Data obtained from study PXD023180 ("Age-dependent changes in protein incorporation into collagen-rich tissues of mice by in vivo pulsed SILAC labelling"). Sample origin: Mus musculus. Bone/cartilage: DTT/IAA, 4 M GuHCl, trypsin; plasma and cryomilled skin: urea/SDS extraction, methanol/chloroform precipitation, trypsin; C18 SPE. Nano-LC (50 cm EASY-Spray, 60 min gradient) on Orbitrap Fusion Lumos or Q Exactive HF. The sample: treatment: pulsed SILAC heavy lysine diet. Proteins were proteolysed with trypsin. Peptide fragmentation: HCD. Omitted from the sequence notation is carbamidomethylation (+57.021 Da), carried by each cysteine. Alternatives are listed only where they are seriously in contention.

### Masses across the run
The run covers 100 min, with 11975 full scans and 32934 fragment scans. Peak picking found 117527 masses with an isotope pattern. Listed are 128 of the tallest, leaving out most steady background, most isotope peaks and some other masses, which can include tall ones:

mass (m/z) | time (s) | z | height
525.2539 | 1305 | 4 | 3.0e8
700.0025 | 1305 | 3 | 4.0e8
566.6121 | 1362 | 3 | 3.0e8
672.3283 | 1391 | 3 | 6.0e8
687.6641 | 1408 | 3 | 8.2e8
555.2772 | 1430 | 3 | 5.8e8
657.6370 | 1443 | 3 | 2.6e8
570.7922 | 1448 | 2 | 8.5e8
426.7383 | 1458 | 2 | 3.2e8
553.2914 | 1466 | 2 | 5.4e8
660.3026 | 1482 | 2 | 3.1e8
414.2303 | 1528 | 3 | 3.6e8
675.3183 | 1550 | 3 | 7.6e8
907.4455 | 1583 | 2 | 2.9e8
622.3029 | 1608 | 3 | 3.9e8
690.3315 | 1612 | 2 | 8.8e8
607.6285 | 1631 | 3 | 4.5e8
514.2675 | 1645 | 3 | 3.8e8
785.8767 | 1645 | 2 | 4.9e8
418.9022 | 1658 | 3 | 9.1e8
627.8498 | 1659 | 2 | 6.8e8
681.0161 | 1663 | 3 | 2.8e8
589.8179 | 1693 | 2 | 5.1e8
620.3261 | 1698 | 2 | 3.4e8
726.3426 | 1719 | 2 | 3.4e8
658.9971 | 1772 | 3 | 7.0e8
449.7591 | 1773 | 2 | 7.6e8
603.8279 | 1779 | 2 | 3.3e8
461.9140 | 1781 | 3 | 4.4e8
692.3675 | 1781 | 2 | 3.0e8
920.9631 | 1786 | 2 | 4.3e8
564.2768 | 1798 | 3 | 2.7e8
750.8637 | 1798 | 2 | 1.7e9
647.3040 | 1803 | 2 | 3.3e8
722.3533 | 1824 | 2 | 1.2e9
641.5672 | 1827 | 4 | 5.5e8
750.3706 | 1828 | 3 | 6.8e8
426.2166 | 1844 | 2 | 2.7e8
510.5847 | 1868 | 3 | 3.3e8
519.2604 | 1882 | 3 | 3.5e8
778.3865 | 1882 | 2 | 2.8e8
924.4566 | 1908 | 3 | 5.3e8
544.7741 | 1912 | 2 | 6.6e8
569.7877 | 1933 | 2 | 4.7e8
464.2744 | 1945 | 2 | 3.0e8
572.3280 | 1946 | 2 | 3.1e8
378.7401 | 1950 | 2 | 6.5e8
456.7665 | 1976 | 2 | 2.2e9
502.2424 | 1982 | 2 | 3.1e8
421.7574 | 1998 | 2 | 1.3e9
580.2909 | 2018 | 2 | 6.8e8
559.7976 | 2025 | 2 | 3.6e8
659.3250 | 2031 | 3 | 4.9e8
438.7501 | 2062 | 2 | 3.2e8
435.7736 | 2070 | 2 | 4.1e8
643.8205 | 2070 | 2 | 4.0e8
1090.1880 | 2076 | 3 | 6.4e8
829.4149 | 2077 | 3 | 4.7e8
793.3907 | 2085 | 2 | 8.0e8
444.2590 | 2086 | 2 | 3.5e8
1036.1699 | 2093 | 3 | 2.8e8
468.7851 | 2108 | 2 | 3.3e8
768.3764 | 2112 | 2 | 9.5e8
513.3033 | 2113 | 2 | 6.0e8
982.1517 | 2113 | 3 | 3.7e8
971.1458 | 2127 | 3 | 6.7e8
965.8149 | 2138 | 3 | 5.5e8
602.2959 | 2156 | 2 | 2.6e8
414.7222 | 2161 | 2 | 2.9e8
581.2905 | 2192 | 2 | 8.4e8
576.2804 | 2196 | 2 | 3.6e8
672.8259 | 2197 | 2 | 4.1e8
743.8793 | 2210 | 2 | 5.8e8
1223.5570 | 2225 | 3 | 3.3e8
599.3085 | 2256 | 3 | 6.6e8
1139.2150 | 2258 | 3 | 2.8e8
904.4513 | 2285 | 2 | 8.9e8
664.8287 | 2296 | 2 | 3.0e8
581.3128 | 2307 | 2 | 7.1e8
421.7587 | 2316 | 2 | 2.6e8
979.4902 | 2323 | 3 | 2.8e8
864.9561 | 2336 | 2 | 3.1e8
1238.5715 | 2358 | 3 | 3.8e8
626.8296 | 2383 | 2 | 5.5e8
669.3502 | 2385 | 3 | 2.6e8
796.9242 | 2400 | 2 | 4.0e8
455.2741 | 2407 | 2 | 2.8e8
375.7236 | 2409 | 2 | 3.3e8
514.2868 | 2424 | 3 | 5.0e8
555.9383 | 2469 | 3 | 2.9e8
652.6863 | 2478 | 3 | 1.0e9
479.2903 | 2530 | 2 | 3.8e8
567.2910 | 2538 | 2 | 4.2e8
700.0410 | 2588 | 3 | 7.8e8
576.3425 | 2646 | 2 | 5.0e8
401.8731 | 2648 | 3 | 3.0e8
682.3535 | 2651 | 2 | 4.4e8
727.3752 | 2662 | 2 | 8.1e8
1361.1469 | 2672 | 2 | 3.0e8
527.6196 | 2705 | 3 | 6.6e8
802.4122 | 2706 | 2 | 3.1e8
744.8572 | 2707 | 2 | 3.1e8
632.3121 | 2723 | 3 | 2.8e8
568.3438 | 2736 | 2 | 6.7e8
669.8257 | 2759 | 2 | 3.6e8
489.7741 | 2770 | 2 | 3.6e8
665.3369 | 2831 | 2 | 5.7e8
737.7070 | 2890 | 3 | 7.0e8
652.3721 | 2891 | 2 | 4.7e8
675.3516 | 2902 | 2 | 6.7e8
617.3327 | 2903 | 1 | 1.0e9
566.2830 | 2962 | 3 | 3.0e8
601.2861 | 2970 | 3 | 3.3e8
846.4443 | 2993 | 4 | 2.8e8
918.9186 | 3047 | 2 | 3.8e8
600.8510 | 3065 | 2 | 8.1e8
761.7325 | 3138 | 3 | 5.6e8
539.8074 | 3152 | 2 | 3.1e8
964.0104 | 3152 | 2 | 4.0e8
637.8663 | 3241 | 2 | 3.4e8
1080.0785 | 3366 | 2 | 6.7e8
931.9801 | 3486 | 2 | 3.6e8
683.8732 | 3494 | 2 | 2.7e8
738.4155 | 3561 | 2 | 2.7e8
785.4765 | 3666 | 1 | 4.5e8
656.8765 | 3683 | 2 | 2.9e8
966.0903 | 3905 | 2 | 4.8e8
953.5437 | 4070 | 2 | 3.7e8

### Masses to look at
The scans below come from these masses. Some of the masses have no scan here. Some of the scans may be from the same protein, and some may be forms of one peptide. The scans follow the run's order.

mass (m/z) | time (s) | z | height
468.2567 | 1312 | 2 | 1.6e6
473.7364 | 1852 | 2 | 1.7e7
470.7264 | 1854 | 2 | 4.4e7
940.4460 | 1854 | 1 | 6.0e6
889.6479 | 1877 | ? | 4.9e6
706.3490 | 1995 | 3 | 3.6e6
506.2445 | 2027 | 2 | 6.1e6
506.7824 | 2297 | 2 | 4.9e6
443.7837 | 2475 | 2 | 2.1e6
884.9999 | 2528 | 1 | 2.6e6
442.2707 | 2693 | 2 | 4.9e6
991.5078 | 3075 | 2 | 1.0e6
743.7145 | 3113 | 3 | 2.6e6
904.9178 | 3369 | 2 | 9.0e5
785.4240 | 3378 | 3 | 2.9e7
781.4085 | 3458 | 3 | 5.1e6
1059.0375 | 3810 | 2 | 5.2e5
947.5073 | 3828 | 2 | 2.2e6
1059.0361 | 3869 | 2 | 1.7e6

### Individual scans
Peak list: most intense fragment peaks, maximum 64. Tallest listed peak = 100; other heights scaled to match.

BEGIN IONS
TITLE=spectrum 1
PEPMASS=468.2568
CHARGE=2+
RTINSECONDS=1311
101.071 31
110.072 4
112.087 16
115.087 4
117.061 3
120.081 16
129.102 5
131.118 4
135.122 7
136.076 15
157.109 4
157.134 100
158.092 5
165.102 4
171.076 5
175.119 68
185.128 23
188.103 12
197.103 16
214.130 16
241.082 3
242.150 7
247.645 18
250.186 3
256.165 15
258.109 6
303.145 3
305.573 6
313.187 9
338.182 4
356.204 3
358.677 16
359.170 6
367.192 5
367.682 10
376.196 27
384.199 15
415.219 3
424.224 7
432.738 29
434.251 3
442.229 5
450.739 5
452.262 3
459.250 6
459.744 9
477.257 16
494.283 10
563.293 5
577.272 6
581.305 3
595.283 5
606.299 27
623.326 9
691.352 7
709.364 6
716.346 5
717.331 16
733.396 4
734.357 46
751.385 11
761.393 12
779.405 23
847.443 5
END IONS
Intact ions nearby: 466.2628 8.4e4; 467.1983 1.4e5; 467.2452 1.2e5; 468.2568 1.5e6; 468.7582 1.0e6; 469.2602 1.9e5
Sequence: ALQEYRR
Reliability: 0.95
Other possibilities: none
Protein: Clusterin (Clu, Q06890)
Identified fragments:
* 175.12 = y1 +R
* 494.28 = y3 +YR
* 623.33 = y4 +E
* 751.39 = y5 +Q
* 376.20 = y5++
* 432.74 = y6++ +L
* 185.13 = b2 +AL
* 313.19 = b3 +Q
* 442.23 = b4 +E
* 761.39 = b6 +YR
* 157.11 = y1-H2O
* 158.09 = y1-NH3
* 477.26 = y3-NH3
* 606.30 = y4-NH3
* 734.36 = y5-NH3
* 367.19 = y5-H2O++
* 367.68 = y5-NH3++
* 847.44 = y6-NH3
* 424.22 = b4-H2O
* 157.13 = a2
* 733.40 = a6
* 459.25 = precursor-H2O++
* 459.74 = precursor-NH3++
* 242.15 = internal-LQ
* 258.11 = internal-QE
* 577.27 = internal-QEYR
* 101.07 = Imm-Q
* 112.09 = Imm-R-NH3
* 136.08 = Imm-Y

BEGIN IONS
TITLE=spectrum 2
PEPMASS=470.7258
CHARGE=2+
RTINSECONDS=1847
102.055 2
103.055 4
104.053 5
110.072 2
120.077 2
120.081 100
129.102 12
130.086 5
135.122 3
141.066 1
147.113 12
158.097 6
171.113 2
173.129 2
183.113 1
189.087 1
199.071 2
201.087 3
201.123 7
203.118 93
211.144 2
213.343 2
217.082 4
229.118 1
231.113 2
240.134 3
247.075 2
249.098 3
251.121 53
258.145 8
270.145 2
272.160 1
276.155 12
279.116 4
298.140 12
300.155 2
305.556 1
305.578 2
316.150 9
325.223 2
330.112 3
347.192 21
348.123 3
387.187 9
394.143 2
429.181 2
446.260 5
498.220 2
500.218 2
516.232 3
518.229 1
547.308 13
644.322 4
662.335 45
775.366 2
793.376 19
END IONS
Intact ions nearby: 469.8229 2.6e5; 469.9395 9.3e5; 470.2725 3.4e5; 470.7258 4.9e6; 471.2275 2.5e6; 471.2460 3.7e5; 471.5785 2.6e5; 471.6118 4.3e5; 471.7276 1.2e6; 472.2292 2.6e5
Sequence: FMDTVAEK
Reliability: 0.99
Other possibilities: none
Protein: Clusterin (Clu, Q06890)
Identified fragments:
* 147.11 = y1 +K
* 276.16 = y2 +E
* 347.19 = y3 +A
* 446.26 = y4 +V
* 547.31 = y5 +T
* 662.34 = y6 +D
* 793.38 = y7 +M
* 279.12 = b2 +FM
* 394.14 = b3 +D
* 129.10 = y1-H2O
* 130.09 = y1-NH3
* 258.15 = y2-H2O
* 644.32 = y6-H2O
* 775.37 = y7-H2O
* 251.12 = a2
* 171.11 = internal-VA
* 173.13 = internal-TV-CO
* 183.11 = internal-TV-H2O
* 189.09 = internal-DT-CO
* 199.07 = internal-DT-H2O
* 201.09 = internal-AE
* 201.12 = internal-TV
* 217.08 = internal-DT
* 247.08 = internal-MD
* 272.16 = internal-TVA
* 298.14 = internal-DTV-H2O
* 300.16 = internal-VAE
* 316.15 = internal-DTV
* 330.11 = internal-MDT-H2O
* 348.12 = internal-MDT
* 387.19 = internal-DTVA
* 102.06 = Imm-E
* 104.05 = Imm-M
* 120.08 = Imm-F

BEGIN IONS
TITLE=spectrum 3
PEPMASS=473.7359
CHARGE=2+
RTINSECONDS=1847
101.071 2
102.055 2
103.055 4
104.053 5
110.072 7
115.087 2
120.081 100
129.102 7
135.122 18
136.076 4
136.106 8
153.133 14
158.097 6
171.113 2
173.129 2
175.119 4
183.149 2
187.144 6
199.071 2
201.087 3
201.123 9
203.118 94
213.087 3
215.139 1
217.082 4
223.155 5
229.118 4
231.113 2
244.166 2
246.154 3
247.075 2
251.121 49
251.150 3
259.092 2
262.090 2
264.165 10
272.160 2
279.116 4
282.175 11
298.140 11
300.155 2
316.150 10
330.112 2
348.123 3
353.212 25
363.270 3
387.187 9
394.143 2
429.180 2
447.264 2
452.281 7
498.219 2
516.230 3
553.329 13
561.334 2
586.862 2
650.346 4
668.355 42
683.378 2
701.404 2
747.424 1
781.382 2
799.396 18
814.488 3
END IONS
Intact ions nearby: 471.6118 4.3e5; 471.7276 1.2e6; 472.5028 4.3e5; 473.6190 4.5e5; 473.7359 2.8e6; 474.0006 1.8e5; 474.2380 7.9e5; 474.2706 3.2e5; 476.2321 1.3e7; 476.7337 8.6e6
Relative to scan 2, the neutral mass is about 6.02 Da heavier. Recurring here: that scan's b2 and b3. Moved by the same mass: that scan's y1 to 153.13, y2 to 282.18, y3 to 353.21, y4 to 452.28, y5 to 553.33.
Sequence: FMDTVAEK(+6)
Reliability: 0.99
Other possibilities: none
Protein: Clusterin (Clu, Q06890)
Identified fragments:
* 153.13 = y1 +K(+6)
* 282.18 = y2 +E
* 353.21 = y3 +A
* 452.28 = y4 +V
* 553.33 = y5 +T
* 668.36 = y6 +D
* 799.40 = y7 +M
* 279.12 = b2 +FM
* 394.14 = b3 +D
* 135.12 = y1-H2O
* 136.11 = y1-NH3
* 264.17 = y2-H2O
* 650.35 = y6-H2O
* 781.38 = y7-H2O
* 251.12 = a2
* 171.11 = internal-VA
* 173.13 = internal-TV-CO
* 199.07 = internal-DT-H2O
* 201.09 = internal-AE
* 201.12 = internal-TV
* 217.08 = internal-DT
* 247.08 = internal-MD
* 272.16 = internal-TVA
* 298.14 = internal-DTV-H2O
* 300.16 = internal-VAE
* 316.15 = internal-DTV
* 330.11 = internal-MDT-H2O
* 348.12 = internal-MDT
* 387.19 = internal-DTVA
* 102.06 = Imm-E
* 104.05 = Imm-M
* 120.08 = Imm-F

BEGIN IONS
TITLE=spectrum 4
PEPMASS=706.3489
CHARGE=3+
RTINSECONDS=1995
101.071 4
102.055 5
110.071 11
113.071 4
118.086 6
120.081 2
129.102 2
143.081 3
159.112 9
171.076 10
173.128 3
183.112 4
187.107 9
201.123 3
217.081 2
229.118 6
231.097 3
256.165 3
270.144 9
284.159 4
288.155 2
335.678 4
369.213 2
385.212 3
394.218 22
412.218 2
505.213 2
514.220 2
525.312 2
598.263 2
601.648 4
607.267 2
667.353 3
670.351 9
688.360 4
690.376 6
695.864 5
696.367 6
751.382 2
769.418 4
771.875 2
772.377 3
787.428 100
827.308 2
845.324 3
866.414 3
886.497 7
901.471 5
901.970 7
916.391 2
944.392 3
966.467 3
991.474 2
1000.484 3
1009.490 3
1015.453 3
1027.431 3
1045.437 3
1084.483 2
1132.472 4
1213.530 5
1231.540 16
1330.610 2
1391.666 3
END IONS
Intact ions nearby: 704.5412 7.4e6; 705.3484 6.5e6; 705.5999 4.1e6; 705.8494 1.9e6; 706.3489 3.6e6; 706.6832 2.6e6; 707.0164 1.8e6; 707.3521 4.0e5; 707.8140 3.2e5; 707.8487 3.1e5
Sequence: VSTVTTHSSDSEVPSRVTEV
Reliability: 0.90
Other possibilities: none
Protein: Clusterin (Clu, Q06890)
Identified fragments:
* 118.09 = y1 +V
* 690.38 = y6
* 787.43 = y7 +P
* 394.22 = y7++
* 886.50 = y8 +V
* 1391.67 = y13
* 1009.49 = y19++
* 187.11 = b2 +VS
* 288.16 = b3 +T
* 1231.54 = b12
* 1330.61 = b13 +V
* 1000.48 = b19++
* 229.12 = y2-H2O
* 769.42 = y7-H2O
* 385.21 = y7-H2O++
* 270.14 = b3-H2O
* 369.21 = b4-H2O
* 1084.48 = b11-H2O
* 1213.53 = b12-H2O
* 607.27 = b12-H2O++
* 991.47 = b19-H2O++
* 159.11 = a2
* 173.13 = internal-TV-CO
* 183.11 = internal-TV-H2O
* 201.12 = internal-TV
* 217.08 = internal-SE
* 231.10 = internal-TE
* 284.16 = internal-VPS
* 670.35 = internal-PSRVTE
* 102.06 = Imm-E
* 110.07 = Imm-H

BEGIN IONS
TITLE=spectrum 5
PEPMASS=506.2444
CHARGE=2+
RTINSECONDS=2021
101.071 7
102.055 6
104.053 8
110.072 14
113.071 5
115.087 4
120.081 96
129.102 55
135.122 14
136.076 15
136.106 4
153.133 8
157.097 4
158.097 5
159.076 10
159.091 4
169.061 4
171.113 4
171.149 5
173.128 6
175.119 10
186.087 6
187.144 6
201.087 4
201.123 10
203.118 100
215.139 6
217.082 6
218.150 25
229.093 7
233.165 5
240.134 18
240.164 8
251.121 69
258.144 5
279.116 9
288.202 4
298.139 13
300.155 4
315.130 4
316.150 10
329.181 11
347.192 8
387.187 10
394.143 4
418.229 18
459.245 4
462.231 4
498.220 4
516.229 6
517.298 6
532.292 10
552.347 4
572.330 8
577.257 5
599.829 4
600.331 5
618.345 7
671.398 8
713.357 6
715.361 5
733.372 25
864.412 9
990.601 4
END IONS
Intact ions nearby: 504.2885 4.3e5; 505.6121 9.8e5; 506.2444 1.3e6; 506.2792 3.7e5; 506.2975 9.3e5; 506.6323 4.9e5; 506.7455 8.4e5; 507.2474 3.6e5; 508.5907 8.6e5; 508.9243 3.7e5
Against scan 2, this peptide measures about 71.04 Da heavier. The peaks in common include that scan's b2 and b3. Shifted by that mass: that scan's y1 to 218.15 (y2 here), y2 to 347.19 (y3 here), y3 to 418.23 (y4 here), y4 to 517.30 (y5 here), y5 to 618.35 (y6 here).
Sequence: FMDTVAEKA
Reliability: 0.99
Other possibilities: none
Protein: Clusterin (Clu, Q06890)
Identified fragments:
* 218.15 = y2 +KA
* 347.19 = y3 +E
* 418.23 = y4 +A
* 517.30 = y5 +V
* 618.35 = y6 +T
* 733.37 = y7 +D
* 864.41 = y8 +M
* 279.12 = b2 +FM
* 394.14 = b3 +D
* 201.12 = y2-NH3
* 329.18 = y3-H2O
* 600.33 = y6-H2O
* 715.36 = y7-H2O
* 251.12 = a2
* 171.11 = internal-VA
* 201.09 = internal-AE
* 217.08 = internal-DT
* 240.13 = internal-EK-H2O
* 258.14 = internal-EK
* 298.14 = internal-DTV-H2O
* 300.16 = internal-VAE
* 316.15 = internal-DTV
* 387.19 = internal-DTVA
* 102.06 = Imm-E
* 104.05 = Imm-M
* 120.08 = Imm-F

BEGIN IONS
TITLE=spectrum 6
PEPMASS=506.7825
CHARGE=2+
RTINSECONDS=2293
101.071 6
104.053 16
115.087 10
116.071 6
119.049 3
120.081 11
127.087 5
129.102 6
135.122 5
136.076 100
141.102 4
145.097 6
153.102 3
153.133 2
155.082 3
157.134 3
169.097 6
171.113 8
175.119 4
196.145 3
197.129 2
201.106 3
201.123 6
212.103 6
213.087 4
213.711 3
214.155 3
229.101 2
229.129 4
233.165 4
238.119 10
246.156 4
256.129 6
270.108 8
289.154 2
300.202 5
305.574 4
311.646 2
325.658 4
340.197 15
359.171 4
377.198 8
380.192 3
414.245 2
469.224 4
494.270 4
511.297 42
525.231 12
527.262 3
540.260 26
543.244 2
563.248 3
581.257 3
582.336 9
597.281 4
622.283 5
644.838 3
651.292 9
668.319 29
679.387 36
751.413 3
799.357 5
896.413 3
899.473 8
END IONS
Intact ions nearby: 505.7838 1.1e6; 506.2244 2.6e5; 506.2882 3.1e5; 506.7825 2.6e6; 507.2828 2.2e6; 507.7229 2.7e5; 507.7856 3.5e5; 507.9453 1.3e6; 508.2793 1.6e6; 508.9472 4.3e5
Sequence: IGYPAPNFK(+6)
Reliability: 0.99
Other possibilities: none
Protein: Peroxiredoxin-1 (Prdx1, P35700)
Identified fragments:
* 153.13 = y1 +K(+6)
* 300.20 = y2 +F
* 414.25 = y3 +N
* 511.30 = y4 +P
* 582.34 = y5 +A
* 679.39 = y6 +P
* 340.20 = y6++
* 899.47 = y8 +GY
* 171.11 = b2 +IG
* 135.12 = y1-H2O
* 494.27 = y4-NH3
* 153.10 = b2-H2O
* 141.10 = internal-PA-CO
* 169.10 = internal-PA
* 212.10 = internal-PN
* 359.17 = internal-PNF
* 380.19 = internal-PAPN
* 527.26 = internal-PAPNF
* 120.08 = Imm-F
* 136.08 = Imm-Y

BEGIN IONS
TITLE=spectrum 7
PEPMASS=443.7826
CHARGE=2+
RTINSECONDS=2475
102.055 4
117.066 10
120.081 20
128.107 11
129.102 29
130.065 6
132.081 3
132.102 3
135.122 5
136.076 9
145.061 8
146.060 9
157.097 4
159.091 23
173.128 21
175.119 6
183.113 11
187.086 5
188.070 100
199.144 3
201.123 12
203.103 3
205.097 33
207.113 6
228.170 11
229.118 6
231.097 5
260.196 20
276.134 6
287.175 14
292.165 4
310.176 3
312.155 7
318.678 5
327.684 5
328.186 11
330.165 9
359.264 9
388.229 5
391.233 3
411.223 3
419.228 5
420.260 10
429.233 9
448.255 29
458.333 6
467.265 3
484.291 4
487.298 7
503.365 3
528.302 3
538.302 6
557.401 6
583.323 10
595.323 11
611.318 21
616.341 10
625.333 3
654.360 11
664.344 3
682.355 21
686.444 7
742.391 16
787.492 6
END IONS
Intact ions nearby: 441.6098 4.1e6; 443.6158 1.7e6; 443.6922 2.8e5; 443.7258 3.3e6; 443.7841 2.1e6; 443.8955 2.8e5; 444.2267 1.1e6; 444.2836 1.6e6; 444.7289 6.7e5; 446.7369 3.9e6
Sequence: VTEVVVKL
Reliability: 0.99
Other possibilities: none
Protein: Clusterin (Clu, Q06890)
Identified fragments:
* 132.10 = y1 +L
* 260.20 = y2 +K
* 359.26 = y3 +V
* 458.33 = y4 +V
* 557.40 = y5 +V
* 686.44 = y6 +E
* 787.49 = y7 +T
* 201.12 = b2 +VT
* 330.17 = b3 +E
* 429.23 = b4 +V
* 528.30 = b5 +V
* 183.11 = b2-H2O
* 312.16 = b3-H2O
* 411.22 = b4-H2O
* 173.13 = a2
* 102.06 = Imm-E

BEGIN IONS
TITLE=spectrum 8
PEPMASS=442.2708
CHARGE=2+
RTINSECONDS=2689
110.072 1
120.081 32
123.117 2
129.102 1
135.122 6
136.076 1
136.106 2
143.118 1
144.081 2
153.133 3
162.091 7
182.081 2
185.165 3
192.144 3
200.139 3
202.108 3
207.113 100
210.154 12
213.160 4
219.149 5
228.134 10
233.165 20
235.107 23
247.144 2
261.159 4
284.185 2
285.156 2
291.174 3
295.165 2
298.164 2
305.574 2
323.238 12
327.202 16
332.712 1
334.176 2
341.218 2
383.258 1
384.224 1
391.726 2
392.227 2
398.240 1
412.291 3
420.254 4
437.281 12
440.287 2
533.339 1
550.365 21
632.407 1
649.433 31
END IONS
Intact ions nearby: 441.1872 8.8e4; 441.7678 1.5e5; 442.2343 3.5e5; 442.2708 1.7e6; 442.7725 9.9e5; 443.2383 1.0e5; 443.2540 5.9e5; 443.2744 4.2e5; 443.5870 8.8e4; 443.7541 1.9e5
Sequence: SFVLNLGK(+6)
Reliability: 0.99
Other possibilities: none
Protein: Galectin-1 (Lgals1, P16045)
Identified fragments:
* 153.13 = y1 +K(+6)
* 210.15 = y2 +G
* 323.24 = y3 +L
* 437.28 = y4 +N
* 550.37 = y5 +L
* 649.43 = y6 +V
* 235.11 = b2 +SF
* 334.18 = b3 +V
* 135.12 = y1-H2O
* 136.11 = y1-NH3
* 192.14 = y2-H2O
* 420.25 = y4-NH3
* 533.34 = y5-NH3
* 632.41 = y6-NH3
* 207.11 = a2
* 185.17 = internal-VL-CO
* 200.14 = internal-LN-CO
* 213.16 = internal-VL
* 219.15 = internal-FV-CO
* 228.13 = internal-LN
* 247.14 = internal-FV
* 285.16 = internal-NLG
* 327.20 = internal-VLN
* 341.22 = internal-LNL
* 398.24 = internal-LNLG
* 440.29 = internal-VLNL
* 120.08 = Imm-F

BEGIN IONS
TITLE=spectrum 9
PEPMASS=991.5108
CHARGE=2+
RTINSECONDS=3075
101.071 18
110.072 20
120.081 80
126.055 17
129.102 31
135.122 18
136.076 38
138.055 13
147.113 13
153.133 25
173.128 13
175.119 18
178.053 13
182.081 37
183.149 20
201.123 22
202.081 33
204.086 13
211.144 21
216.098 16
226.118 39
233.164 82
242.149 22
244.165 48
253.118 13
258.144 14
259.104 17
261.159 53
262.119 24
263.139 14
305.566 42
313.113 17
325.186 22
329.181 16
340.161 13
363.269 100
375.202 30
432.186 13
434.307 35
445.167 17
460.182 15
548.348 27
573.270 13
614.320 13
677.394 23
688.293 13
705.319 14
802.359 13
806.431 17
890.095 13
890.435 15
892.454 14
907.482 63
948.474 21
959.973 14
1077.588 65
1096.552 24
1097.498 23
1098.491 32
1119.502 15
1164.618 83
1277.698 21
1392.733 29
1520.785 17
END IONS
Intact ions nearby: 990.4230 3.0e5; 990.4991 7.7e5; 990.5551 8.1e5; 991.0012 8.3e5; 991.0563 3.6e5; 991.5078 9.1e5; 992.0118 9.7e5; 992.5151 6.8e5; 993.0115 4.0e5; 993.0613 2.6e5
Sequence: IFNSGADLSGITEENAPLK(+6)
Reliability: 0.99
Other possibilities: none
Protein: Alpha-1-antitrypsin 1-5 (Serpina1e, Q00898)
Identified fragments:
* 153.13 = y1 +K(+6)
* 363.27 = y3 +PL
* 434.31 = y4 +A
* 548.35 = y5 +N
* 677.39 = y6 +E
* 806.43 = y7 +E
* 907.48 = y8 +T
* 1077.59 = y10 +GI
* 1164.62 = y11 +S
* 1277.70 = y12 +L
* 1392.73 = y13 +D
* 1520.79 = y15 +GA
* 261.16 = b2 +IF
* 375.20 = b3 +N
* 705.32 = b7
* 135.12 = y1-H2O
* 573.27 = b6-NH3
* 688.29 = b7-NH3
* 233.16 = a2
* 173.13 = internal-LS-CO
* 183.15 = internal-PL-CO
* 201.12 = internal-LS
* 202.08 = internal-NS
* 211.14 = internal-PL
* 216.10 = internal-SGA
* 258.14 = internal-LSG
* 259.10 = internal-NSG
* 262.12 = internal-FN
* 120.08 = Imm-F

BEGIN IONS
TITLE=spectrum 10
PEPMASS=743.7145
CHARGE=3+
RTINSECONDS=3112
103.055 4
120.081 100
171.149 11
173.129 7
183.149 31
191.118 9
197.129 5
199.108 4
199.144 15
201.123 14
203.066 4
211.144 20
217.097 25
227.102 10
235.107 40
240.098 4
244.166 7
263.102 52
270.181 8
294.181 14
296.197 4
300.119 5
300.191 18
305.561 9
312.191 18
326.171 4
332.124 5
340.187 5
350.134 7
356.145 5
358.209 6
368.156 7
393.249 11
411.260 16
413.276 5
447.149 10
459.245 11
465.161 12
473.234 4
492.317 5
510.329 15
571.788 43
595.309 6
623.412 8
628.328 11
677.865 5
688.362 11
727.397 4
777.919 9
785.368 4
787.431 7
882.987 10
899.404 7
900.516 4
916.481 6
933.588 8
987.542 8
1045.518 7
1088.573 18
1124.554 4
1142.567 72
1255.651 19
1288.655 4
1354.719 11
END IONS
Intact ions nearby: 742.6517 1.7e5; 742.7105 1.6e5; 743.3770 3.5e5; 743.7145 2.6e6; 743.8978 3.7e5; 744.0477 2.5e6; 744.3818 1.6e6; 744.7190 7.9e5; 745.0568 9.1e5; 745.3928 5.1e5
Sequence: FDSDPITVVLPEEVSKDNPK
Reliability: 0.99
Other possibilities: none
Protein: Clusterin (Clu, Q06890)
Identified fragments:
* 244.17 = y2 +PK
* 358.21 = y3 +N
* 473.23 = y4 +D
* 688.36 = y6 +SK
* 787.43 = y7 +V
* 1045.52 = y9 +EE
* 1142.57 = y10 +P
* 571.79 = y10++
* 1255.65 = y11 +L
* 628.33 = y11++
* 1354.72 = y12 +V
* 677.87 = y12++
* 727.40 = y13++ +V
* 777.92 = y14++ +T
* 882.99 = y16++ +PI
* 263.10 = b2 +FD
* 350.13 = b3 +S
* 465.16 = b4 +D
* 1124.55 = y10-H2O
* 332.12 = b3-H2O
* 447.15 = b4-H2O
* 235.11 = a2
* 171.15 = internal-VV-CO
* 173.13 = internal-TV-CO
* 183.15 = internal-PI-CO
* 199.11 = internal-PE-CO
* 199.14 = internal-VV
* 201.12 = internal-TV
* 203.07 = internal-DS
* 211.14 = internal-PI
* 227.10 = internal-PE
* 294.18 = internal-PIT-H2O
* 300.12 = internal-SDP
* 300.19 = internal-TVV
* 312.19 = internal-PIT
* 326.17 = internal-DPI
* 340.19 = internal-LPE
* 356.15 = internal-PEE
* 411.26 = internal-PITV
* 413.28 = internal-ITVV
* 510.33 = internal-PITVV
* 623.41 = internal-PITVVL
* 120.08 = Imm-F

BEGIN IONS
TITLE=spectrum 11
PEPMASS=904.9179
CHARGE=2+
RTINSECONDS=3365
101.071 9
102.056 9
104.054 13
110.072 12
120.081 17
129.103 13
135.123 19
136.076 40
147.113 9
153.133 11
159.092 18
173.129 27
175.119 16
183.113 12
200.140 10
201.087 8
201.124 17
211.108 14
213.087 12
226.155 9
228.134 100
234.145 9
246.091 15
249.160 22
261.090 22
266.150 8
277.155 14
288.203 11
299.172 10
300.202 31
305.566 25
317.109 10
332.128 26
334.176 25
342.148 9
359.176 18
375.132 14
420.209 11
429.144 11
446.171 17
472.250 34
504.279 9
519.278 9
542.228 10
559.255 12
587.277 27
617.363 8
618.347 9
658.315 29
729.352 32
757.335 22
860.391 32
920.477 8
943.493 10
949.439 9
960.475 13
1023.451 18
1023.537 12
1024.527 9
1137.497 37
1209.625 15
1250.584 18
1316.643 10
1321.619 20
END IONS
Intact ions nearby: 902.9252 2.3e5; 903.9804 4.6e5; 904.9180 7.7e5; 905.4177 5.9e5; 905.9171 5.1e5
Sequence: LNMEAINYMAADGDFK(+6)
Reliability: 0.99
Other possibilities: none
Protein: Galectin-1 (Lgals1, P16045)
Identified fragments:
* 153.13 = y1 +K(+6)
* 300.20 = y2 +F
* 472.25 = y4 +GD
* 587.28 = y5 +D
* 658.32 = y6 +A
* 729.35 = y7 +A
* 860.39 = y8 +M
* 1023.45 = y9 +Y
* 1137.50 = y10 +N
* 1250.58 = y11 +I
* 1321.62 = y12 +A
* 228.13 = b2 +LN
* 359.18 = b3 +M
* 559.26 = b5 +EA
* 949.44 = b8 +INY
* 135.12 = y1-H2O
* 211.11 = b2-NH3
* 342.15 = b3-NH3
* 542.23 = b5-NH3
* 200.14 = a2
* 201.09 = internal-EA
* 246.09 = internal-NM
* 261.09 = internal-ME
* 299.17 = internal-AIN
* 332.13 = internal-MEA
* 375.13 = internal-NME
* 446.17 = internal-NMEA
* 102.06 = Imm-E
* 104.05 = Imm-M
* 120.08 = Imm-F
* 136.08 = Imm-Y

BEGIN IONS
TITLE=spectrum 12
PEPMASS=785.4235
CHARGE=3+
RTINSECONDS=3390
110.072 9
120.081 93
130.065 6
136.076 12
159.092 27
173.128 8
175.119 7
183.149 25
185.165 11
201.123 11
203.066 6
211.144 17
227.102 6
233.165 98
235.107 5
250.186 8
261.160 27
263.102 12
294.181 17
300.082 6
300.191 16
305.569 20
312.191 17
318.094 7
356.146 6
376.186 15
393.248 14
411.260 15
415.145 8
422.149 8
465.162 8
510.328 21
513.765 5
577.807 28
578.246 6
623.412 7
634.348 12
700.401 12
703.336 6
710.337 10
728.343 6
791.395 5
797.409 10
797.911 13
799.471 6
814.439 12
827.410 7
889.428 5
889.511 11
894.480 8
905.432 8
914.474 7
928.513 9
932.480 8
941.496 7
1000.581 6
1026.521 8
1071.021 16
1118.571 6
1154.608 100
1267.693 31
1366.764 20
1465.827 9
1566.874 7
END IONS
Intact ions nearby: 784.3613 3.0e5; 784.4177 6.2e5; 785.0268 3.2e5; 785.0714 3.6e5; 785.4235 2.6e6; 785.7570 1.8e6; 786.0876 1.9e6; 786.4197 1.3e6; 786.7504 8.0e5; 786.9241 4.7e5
Sequence: LFDSDPITVVLPEEVSK(+6)DNPK(+6)
Reliability: 0.99
Other possibilities: none
Protein: Clusterin (Clu, Q06890)
Identified fragments:
* 250.19 = y2 +PK(+6)
* 700.40 = y6
* 799.47 = y7 +V
* 928.51 = y8 +E
* 1154.61 = y10 +PE
* 577.81 = y10++
* 1267.69 = y11 +L
* 634.35 = y11++
* 1366.76 = y12 +V
* 1465.83 = y13 +V
* 1566.87 = y14 +T
* 261.16 = b2 +LF
* 376.19 = b3 +D
* 578.25 = b5 +SD
* 889.43 = b8 +PIT
* 233.17 = a2
* 173.13 = internal-TV-CO
* 183.15 = internal-PI-CO
* 201.12 = internal-TV
* 203.07 = internal-DS
* 211.14 = internal-PI
* 227.10 = internal-PE
* 235.11 = internal-FD-CO
* 263.10 = internal-FD
* 294.18 = internal-PIT-H2O
* 300.08 = internal-DSD-H2O
* 300.19 = internal-TVV
* 312.19 = internal-PIT
* 318.09 = internal-DSD
* 356.15 = internal-PEE
* 411.26 = internal-PITV
* 415.15 = internal-DSDP
* 465.16 = internal-FDSD
* 510.33 = internal-PITVV
* 623.41 = internal-PITVVL
* 120.08 = Imm-F

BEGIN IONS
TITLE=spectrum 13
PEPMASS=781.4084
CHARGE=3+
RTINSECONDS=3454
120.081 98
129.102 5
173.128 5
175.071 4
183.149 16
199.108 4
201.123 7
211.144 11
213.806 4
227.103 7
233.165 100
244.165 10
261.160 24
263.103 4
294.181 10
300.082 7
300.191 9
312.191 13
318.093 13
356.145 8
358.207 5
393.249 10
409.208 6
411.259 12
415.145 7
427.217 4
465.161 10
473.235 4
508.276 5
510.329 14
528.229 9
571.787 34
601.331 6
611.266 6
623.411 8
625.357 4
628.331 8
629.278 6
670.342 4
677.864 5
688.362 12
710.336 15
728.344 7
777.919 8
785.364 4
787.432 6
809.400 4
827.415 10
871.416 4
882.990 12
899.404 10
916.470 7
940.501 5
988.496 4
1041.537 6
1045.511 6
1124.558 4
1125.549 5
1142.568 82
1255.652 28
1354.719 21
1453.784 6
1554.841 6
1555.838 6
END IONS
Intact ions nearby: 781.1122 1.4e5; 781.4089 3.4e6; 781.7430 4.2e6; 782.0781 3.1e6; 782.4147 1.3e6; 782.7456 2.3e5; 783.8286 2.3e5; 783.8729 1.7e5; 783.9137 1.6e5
Against scan 12, this peptide measures about 12.05 Da lighter. Recurring here: that scan's b2. Shifted by that mass, divided by the ion's charge: that scan's y6 to 688.36, y7 to 787.43, y8 to 916.47, y10 to 1142.57, y10++ to 571.79.
Sequence: LFDSDPITVVLPEEVSKDNPK
Reliability: 0.99
Other possibilities: none
Protein: Clusterin (Clu, Q06890)
Identified fragments:
* 244.17 = y2 +PK
* 358.21 = y3 +N
* 473.24 = y4 +D
* 601.33 = y5 +K
* 688.36 = y6 +S
* 787.43 = y7 +V
* 916.47 = y8 +E
* 1045.51 = y9 +E
* 1142.57 = y10 +P
* 571.79 = y10++
* 1255.65 = y11 +L
* 628.33 = y11++
* 1354.72 = y12 +V
* 677.86 = y12++
* 1453.78 = y13 +V
* 1554.84 = y14 +T
* 777.92 = y14++
* 882.99 = y16++ +PI
* 940.50 = y17++ +D
* 1041.54 = y19++ +DS
* 261.16 = b2 +LF
* 988.50 = b9
* 129.10 = y1-H2O
* 1124.56 = y10-H2O
* 1125.55 = y10-NH3
* 871.42 = b8-H2O
* 233.17 = a2
* 173.13 = internal-TV-CO
* 183.15 = internal-PI-CO
* 199.11 = internal-PE-CO
* 201.12 = internal-TV
* 211.14 = internal-PI
* 227.10 = internal-PE
* 263.10 = internal-FD
* 294.18 = internal-PIT-H2O
* 300.08 = internal-DSD-H2O
* 300.19 = internal-TVV
* 312.19 = internal-PIT
* 318.09 = internal-DSD
* 356.15 = internal-PEE
* 411.26 = internal-PITV
* 415.15 = internal-DSDP
* 427.22 = internal-DPIT
* 465.16 = internal-FDSD
* 510.33 = internal-PITVV
* 623.41 = internal-PITVVL
* 670.34 = internal-PEEVSK
* 120.08 = Imm-F
* 1555.84 = y14 M+1

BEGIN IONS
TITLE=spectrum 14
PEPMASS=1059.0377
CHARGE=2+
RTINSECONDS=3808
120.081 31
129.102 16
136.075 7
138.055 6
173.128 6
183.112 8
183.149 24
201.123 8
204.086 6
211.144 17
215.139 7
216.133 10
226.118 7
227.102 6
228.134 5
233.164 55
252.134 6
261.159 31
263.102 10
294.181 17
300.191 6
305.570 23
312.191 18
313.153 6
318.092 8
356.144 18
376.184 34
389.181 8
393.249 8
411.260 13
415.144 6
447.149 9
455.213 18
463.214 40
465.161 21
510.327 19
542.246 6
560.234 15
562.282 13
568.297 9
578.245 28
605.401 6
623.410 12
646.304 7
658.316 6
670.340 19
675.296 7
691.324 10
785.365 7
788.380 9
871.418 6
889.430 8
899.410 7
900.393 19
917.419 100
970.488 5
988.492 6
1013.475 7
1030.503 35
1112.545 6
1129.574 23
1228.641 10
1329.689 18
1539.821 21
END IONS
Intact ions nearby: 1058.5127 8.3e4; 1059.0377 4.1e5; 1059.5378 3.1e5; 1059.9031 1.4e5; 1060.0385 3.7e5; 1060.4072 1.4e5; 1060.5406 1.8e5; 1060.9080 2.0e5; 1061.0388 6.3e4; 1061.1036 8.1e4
Relative to scan 13, this peptide measures about 225.14 Da lighter. Recurring here: scan 13's b2 and b9. Shifted by that mass: scan 13's y7 to 562.28 (y5 here), y8 to 691.32 (y6 here), y10 to 917.42 (y8 here), y11 to 1030.50 (y9 here), y12 to 1129.57 (y10 here).
Sequence: LFDSDPITVVLPEEVSKDN
Reliability: 0.99
Other possibilities: none
Protein: Clusterin (Clu, Q06890)
Identified fragments:
* 562.28 = y5
* 691.32 = y6 +E
* 917.42 = y8 +PE
* 1030.50 = y9 +L
* 1129.57 = y10 +V
* 1228.64 = y11 +V
* 1329.69 = y12 +T
* 1539.82 = y14 +PI
* 261.16 = b2 +LF
* 376.18 = b3 +D
* 463.21 = b4 +S
* 578.25 = b5 +D
* 675.30 = b6 +P
* 788.38 = b7 +I
* 889.43 = b8 +T
* 988.49 = b9 +V
* 899.41 = y8-H2O
* 900.39 = y8-NH3
* 1013.48 = y9-NH3
* 1112.55 = y10-NH3
* 560.23 = b5-H2O
* 871.42 = b8-H2O
* 970.49 = b9-H2O
* 233.16 = a2
* 173.13 = internal-TV-CO
* 183.11 = internal-TV-H2O
* 183.15 = internal-PI-CO
* 201.12 = internal-TV
* 211.14 = internal-PI
* 215.14 = internal-IT
* 216.13 = internal-SK
* 227.10 = internal-PE
* 263.10 = internal-FD
* 294.18 = internal-PIT-H2O
* 300.19 = internal-TVV
* 312.19 = internal-PIT
* 318.09 = internal-DSD
* 356.14 = internal-PEE
* 411.26 = internal-PITV
* 415.14 = internal-DSDP
* 455.21 = internal-PEEV
* 465.16 = internal-FDSD
* 510.33 = internal-PITVV
* 542.25 = internal-PEEVS
* 623.41 = internal-PITVVL
* 670.34 = internal-PEEVSK
* 120.08 = Imm-F

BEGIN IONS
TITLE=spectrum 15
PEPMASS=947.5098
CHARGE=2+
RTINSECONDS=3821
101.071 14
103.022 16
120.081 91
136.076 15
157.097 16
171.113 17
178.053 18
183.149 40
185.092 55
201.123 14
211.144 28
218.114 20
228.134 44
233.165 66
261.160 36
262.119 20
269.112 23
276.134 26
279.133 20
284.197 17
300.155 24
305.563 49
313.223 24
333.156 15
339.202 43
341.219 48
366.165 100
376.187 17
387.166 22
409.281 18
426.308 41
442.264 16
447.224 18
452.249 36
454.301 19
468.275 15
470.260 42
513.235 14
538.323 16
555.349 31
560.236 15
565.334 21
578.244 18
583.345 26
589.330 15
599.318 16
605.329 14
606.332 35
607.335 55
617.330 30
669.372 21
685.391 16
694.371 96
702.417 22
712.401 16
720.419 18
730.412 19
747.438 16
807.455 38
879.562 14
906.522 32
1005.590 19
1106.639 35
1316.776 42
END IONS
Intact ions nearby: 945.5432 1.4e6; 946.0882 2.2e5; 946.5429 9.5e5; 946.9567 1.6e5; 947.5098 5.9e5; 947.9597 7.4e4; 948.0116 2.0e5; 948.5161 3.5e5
Relative to scan 12, the neutral mass is about 460.24 Da lighter. Shared peaks include that scan's b2, b3 and b5. Moved by the same mass: that scan's y8 to 468.28 (y4 here), y10 to 694.37 (y6 here), y11 to 807.46 (y7 here), y12 to 906.52 (y8 here), y13 to 1005.59 (y9 here).
Sequence: LFDSDPITVVLPEEVSK(+6)
Reliability: 0.99
Other possibilities: none
Protein: Clusterin (Clu, Q06890)
Identified fragments:
* 468.28 = y4
* 694.37 = y6 +PE
* 807.46 = y7 +L
* 906.52 = y8 +V
* 1005.59 = y9 +V
* 1106.64 = y10 +T
* 1316.78 = y12 +PI
* 261.16 = b2 +LF
* 376.19 = b3 +D
* 578.24 = b5 +SD
* 560.24 = b5-H2O
* 233.17 = a2
* 409.28 = internal-VVLP
* 120.08 = Imm-F

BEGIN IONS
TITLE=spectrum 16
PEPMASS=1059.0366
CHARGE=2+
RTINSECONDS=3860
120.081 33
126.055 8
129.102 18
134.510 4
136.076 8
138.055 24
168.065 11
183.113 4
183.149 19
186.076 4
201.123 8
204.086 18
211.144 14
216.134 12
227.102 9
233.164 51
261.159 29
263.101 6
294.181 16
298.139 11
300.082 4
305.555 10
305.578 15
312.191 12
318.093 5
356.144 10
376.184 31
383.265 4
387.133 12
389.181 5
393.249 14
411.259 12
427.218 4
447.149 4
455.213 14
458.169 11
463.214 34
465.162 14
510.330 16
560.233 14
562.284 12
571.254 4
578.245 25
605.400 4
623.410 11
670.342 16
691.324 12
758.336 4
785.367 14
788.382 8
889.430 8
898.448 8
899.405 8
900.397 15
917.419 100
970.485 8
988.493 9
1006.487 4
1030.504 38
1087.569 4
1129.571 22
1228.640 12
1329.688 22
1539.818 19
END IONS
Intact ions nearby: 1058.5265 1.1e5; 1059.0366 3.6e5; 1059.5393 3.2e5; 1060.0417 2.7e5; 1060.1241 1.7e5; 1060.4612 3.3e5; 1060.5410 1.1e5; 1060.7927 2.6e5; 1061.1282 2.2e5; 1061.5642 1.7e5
The same precursor as scan 14. The peaks in common include that scan's y5, y6, y8, y9, y10, y11, y12 and y14.
Sequence: LFDSDPITVVLPEEVSKDN
Reliability: 0.99
Other possibilities: none
Protein: Clusterin (Clu, Q06890)
Identified fragments:
* 562.28 = y5
* 691.32 = y6 +E
* 917.42 = y8 +PE
* 1030.50 = y9 +L
* 1129.57 = y10 +V
* 1228.64 = y11 +V
* 1329.69 = y12 +T
* 1539.82 = y14 +PI
* 261.16 = b2 +LF
* 376.18 = b3 +D
* 463.21 = b4 +S
* 578.25 = b5 +D
* 788.38 = b7 +PI
* 889.43 = b8 +T
* 988.49 = b9 +V
* 1087.57 = b10 +V
* 899.41 = y8-H2O
* 900.40 = y8-NH3
* 560.23 = b5-H2O
* 970.49 = b9-H2O
* 233.16 = a2
* 183.11 = internal-TV-H2O
* 183.15 = internal-PI-CO
* 201.12 = internal-TV
* 211.14 = internal-PI
* 216.13 = internal-SK
* 227.10 = internal-PE
* 263.10 = internal-FD
* 294.18 = internal-PIT-H2O
* 300.08 = internal-DSD-H2O
* 312.19 = internal-PIT
* 318.09 = internal-DSD
* 356.14 = internal-PEE
* 411.26 = internal-PITV
* 427.22 = internal-DPIT
* 455.21 = internal-PEEV
* 465.16 = internal-FDSD
* 510.33 = internal-PITVV
* 623.41 = internal-PITVVL
* 670.34 = internal-PEEVSK
* 120.08 = Imm-F

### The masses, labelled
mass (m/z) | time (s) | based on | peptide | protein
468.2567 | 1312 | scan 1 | ALQEYRR | Clu
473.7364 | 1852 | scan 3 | FMDTVAEK(+6) | Clu
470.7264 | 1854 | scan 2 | FMDTVAEK | Clu
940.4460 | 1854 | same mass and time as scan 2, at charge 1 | FMDTVAEK | Clu
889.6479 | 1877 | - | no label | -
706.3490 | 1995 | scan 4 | VSTVTTHSSDSEVPSRVTEV | Clu
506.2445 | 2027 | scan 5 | FMDTVAEKA | Clu
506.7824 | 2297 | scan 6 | IGYPAPNFK(+6) | Prdx1
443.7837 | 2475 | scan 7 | VTEVVVKL | Clu
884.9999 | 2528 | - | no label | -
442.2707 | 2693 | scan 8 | SFVLNLGK(+6) | Lgals1
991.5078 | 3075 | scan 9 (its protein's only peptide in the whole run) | IFNSGADLSGITEENAPLK(+6) | Serpina1e (rests on one peptide)
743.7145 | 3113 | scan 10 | FDSDPITVVLPEEVSKDNPK | Clu
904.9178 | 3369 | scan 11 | LNMEAINYMAADGDFK(+6) | Lgals1
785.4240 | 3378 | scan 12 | LFDSDPITVVLPEEVSK(+6)DNPK(+6) | Clu
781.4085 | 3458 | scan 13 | LFDSDPITVVLPEEVSKDNPK | Clu
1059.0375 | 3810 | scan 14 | LFDSDPITVVLPEEVSKDN | Clu
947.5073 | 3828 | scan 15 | LFDSDPITVVLPEEVSK(+6) | Clu
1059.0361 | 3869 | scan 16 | LFDSDPITVVLPEEVSKDN | Clu

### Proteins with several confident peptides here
- Scans 1, 2, 3, 4, 5, 7, 10, 12, 13, 14, 15 and 16: 9 peptides of Clusterin (Clu, Q06890). These scans cover residues 385-443 of its 448 residues.
- Scans 8 and 11: 2 peptides of Galectin-1 (Lgals1, P16045). These scans cover residues 30-37 and 113-128 of its 135 residues.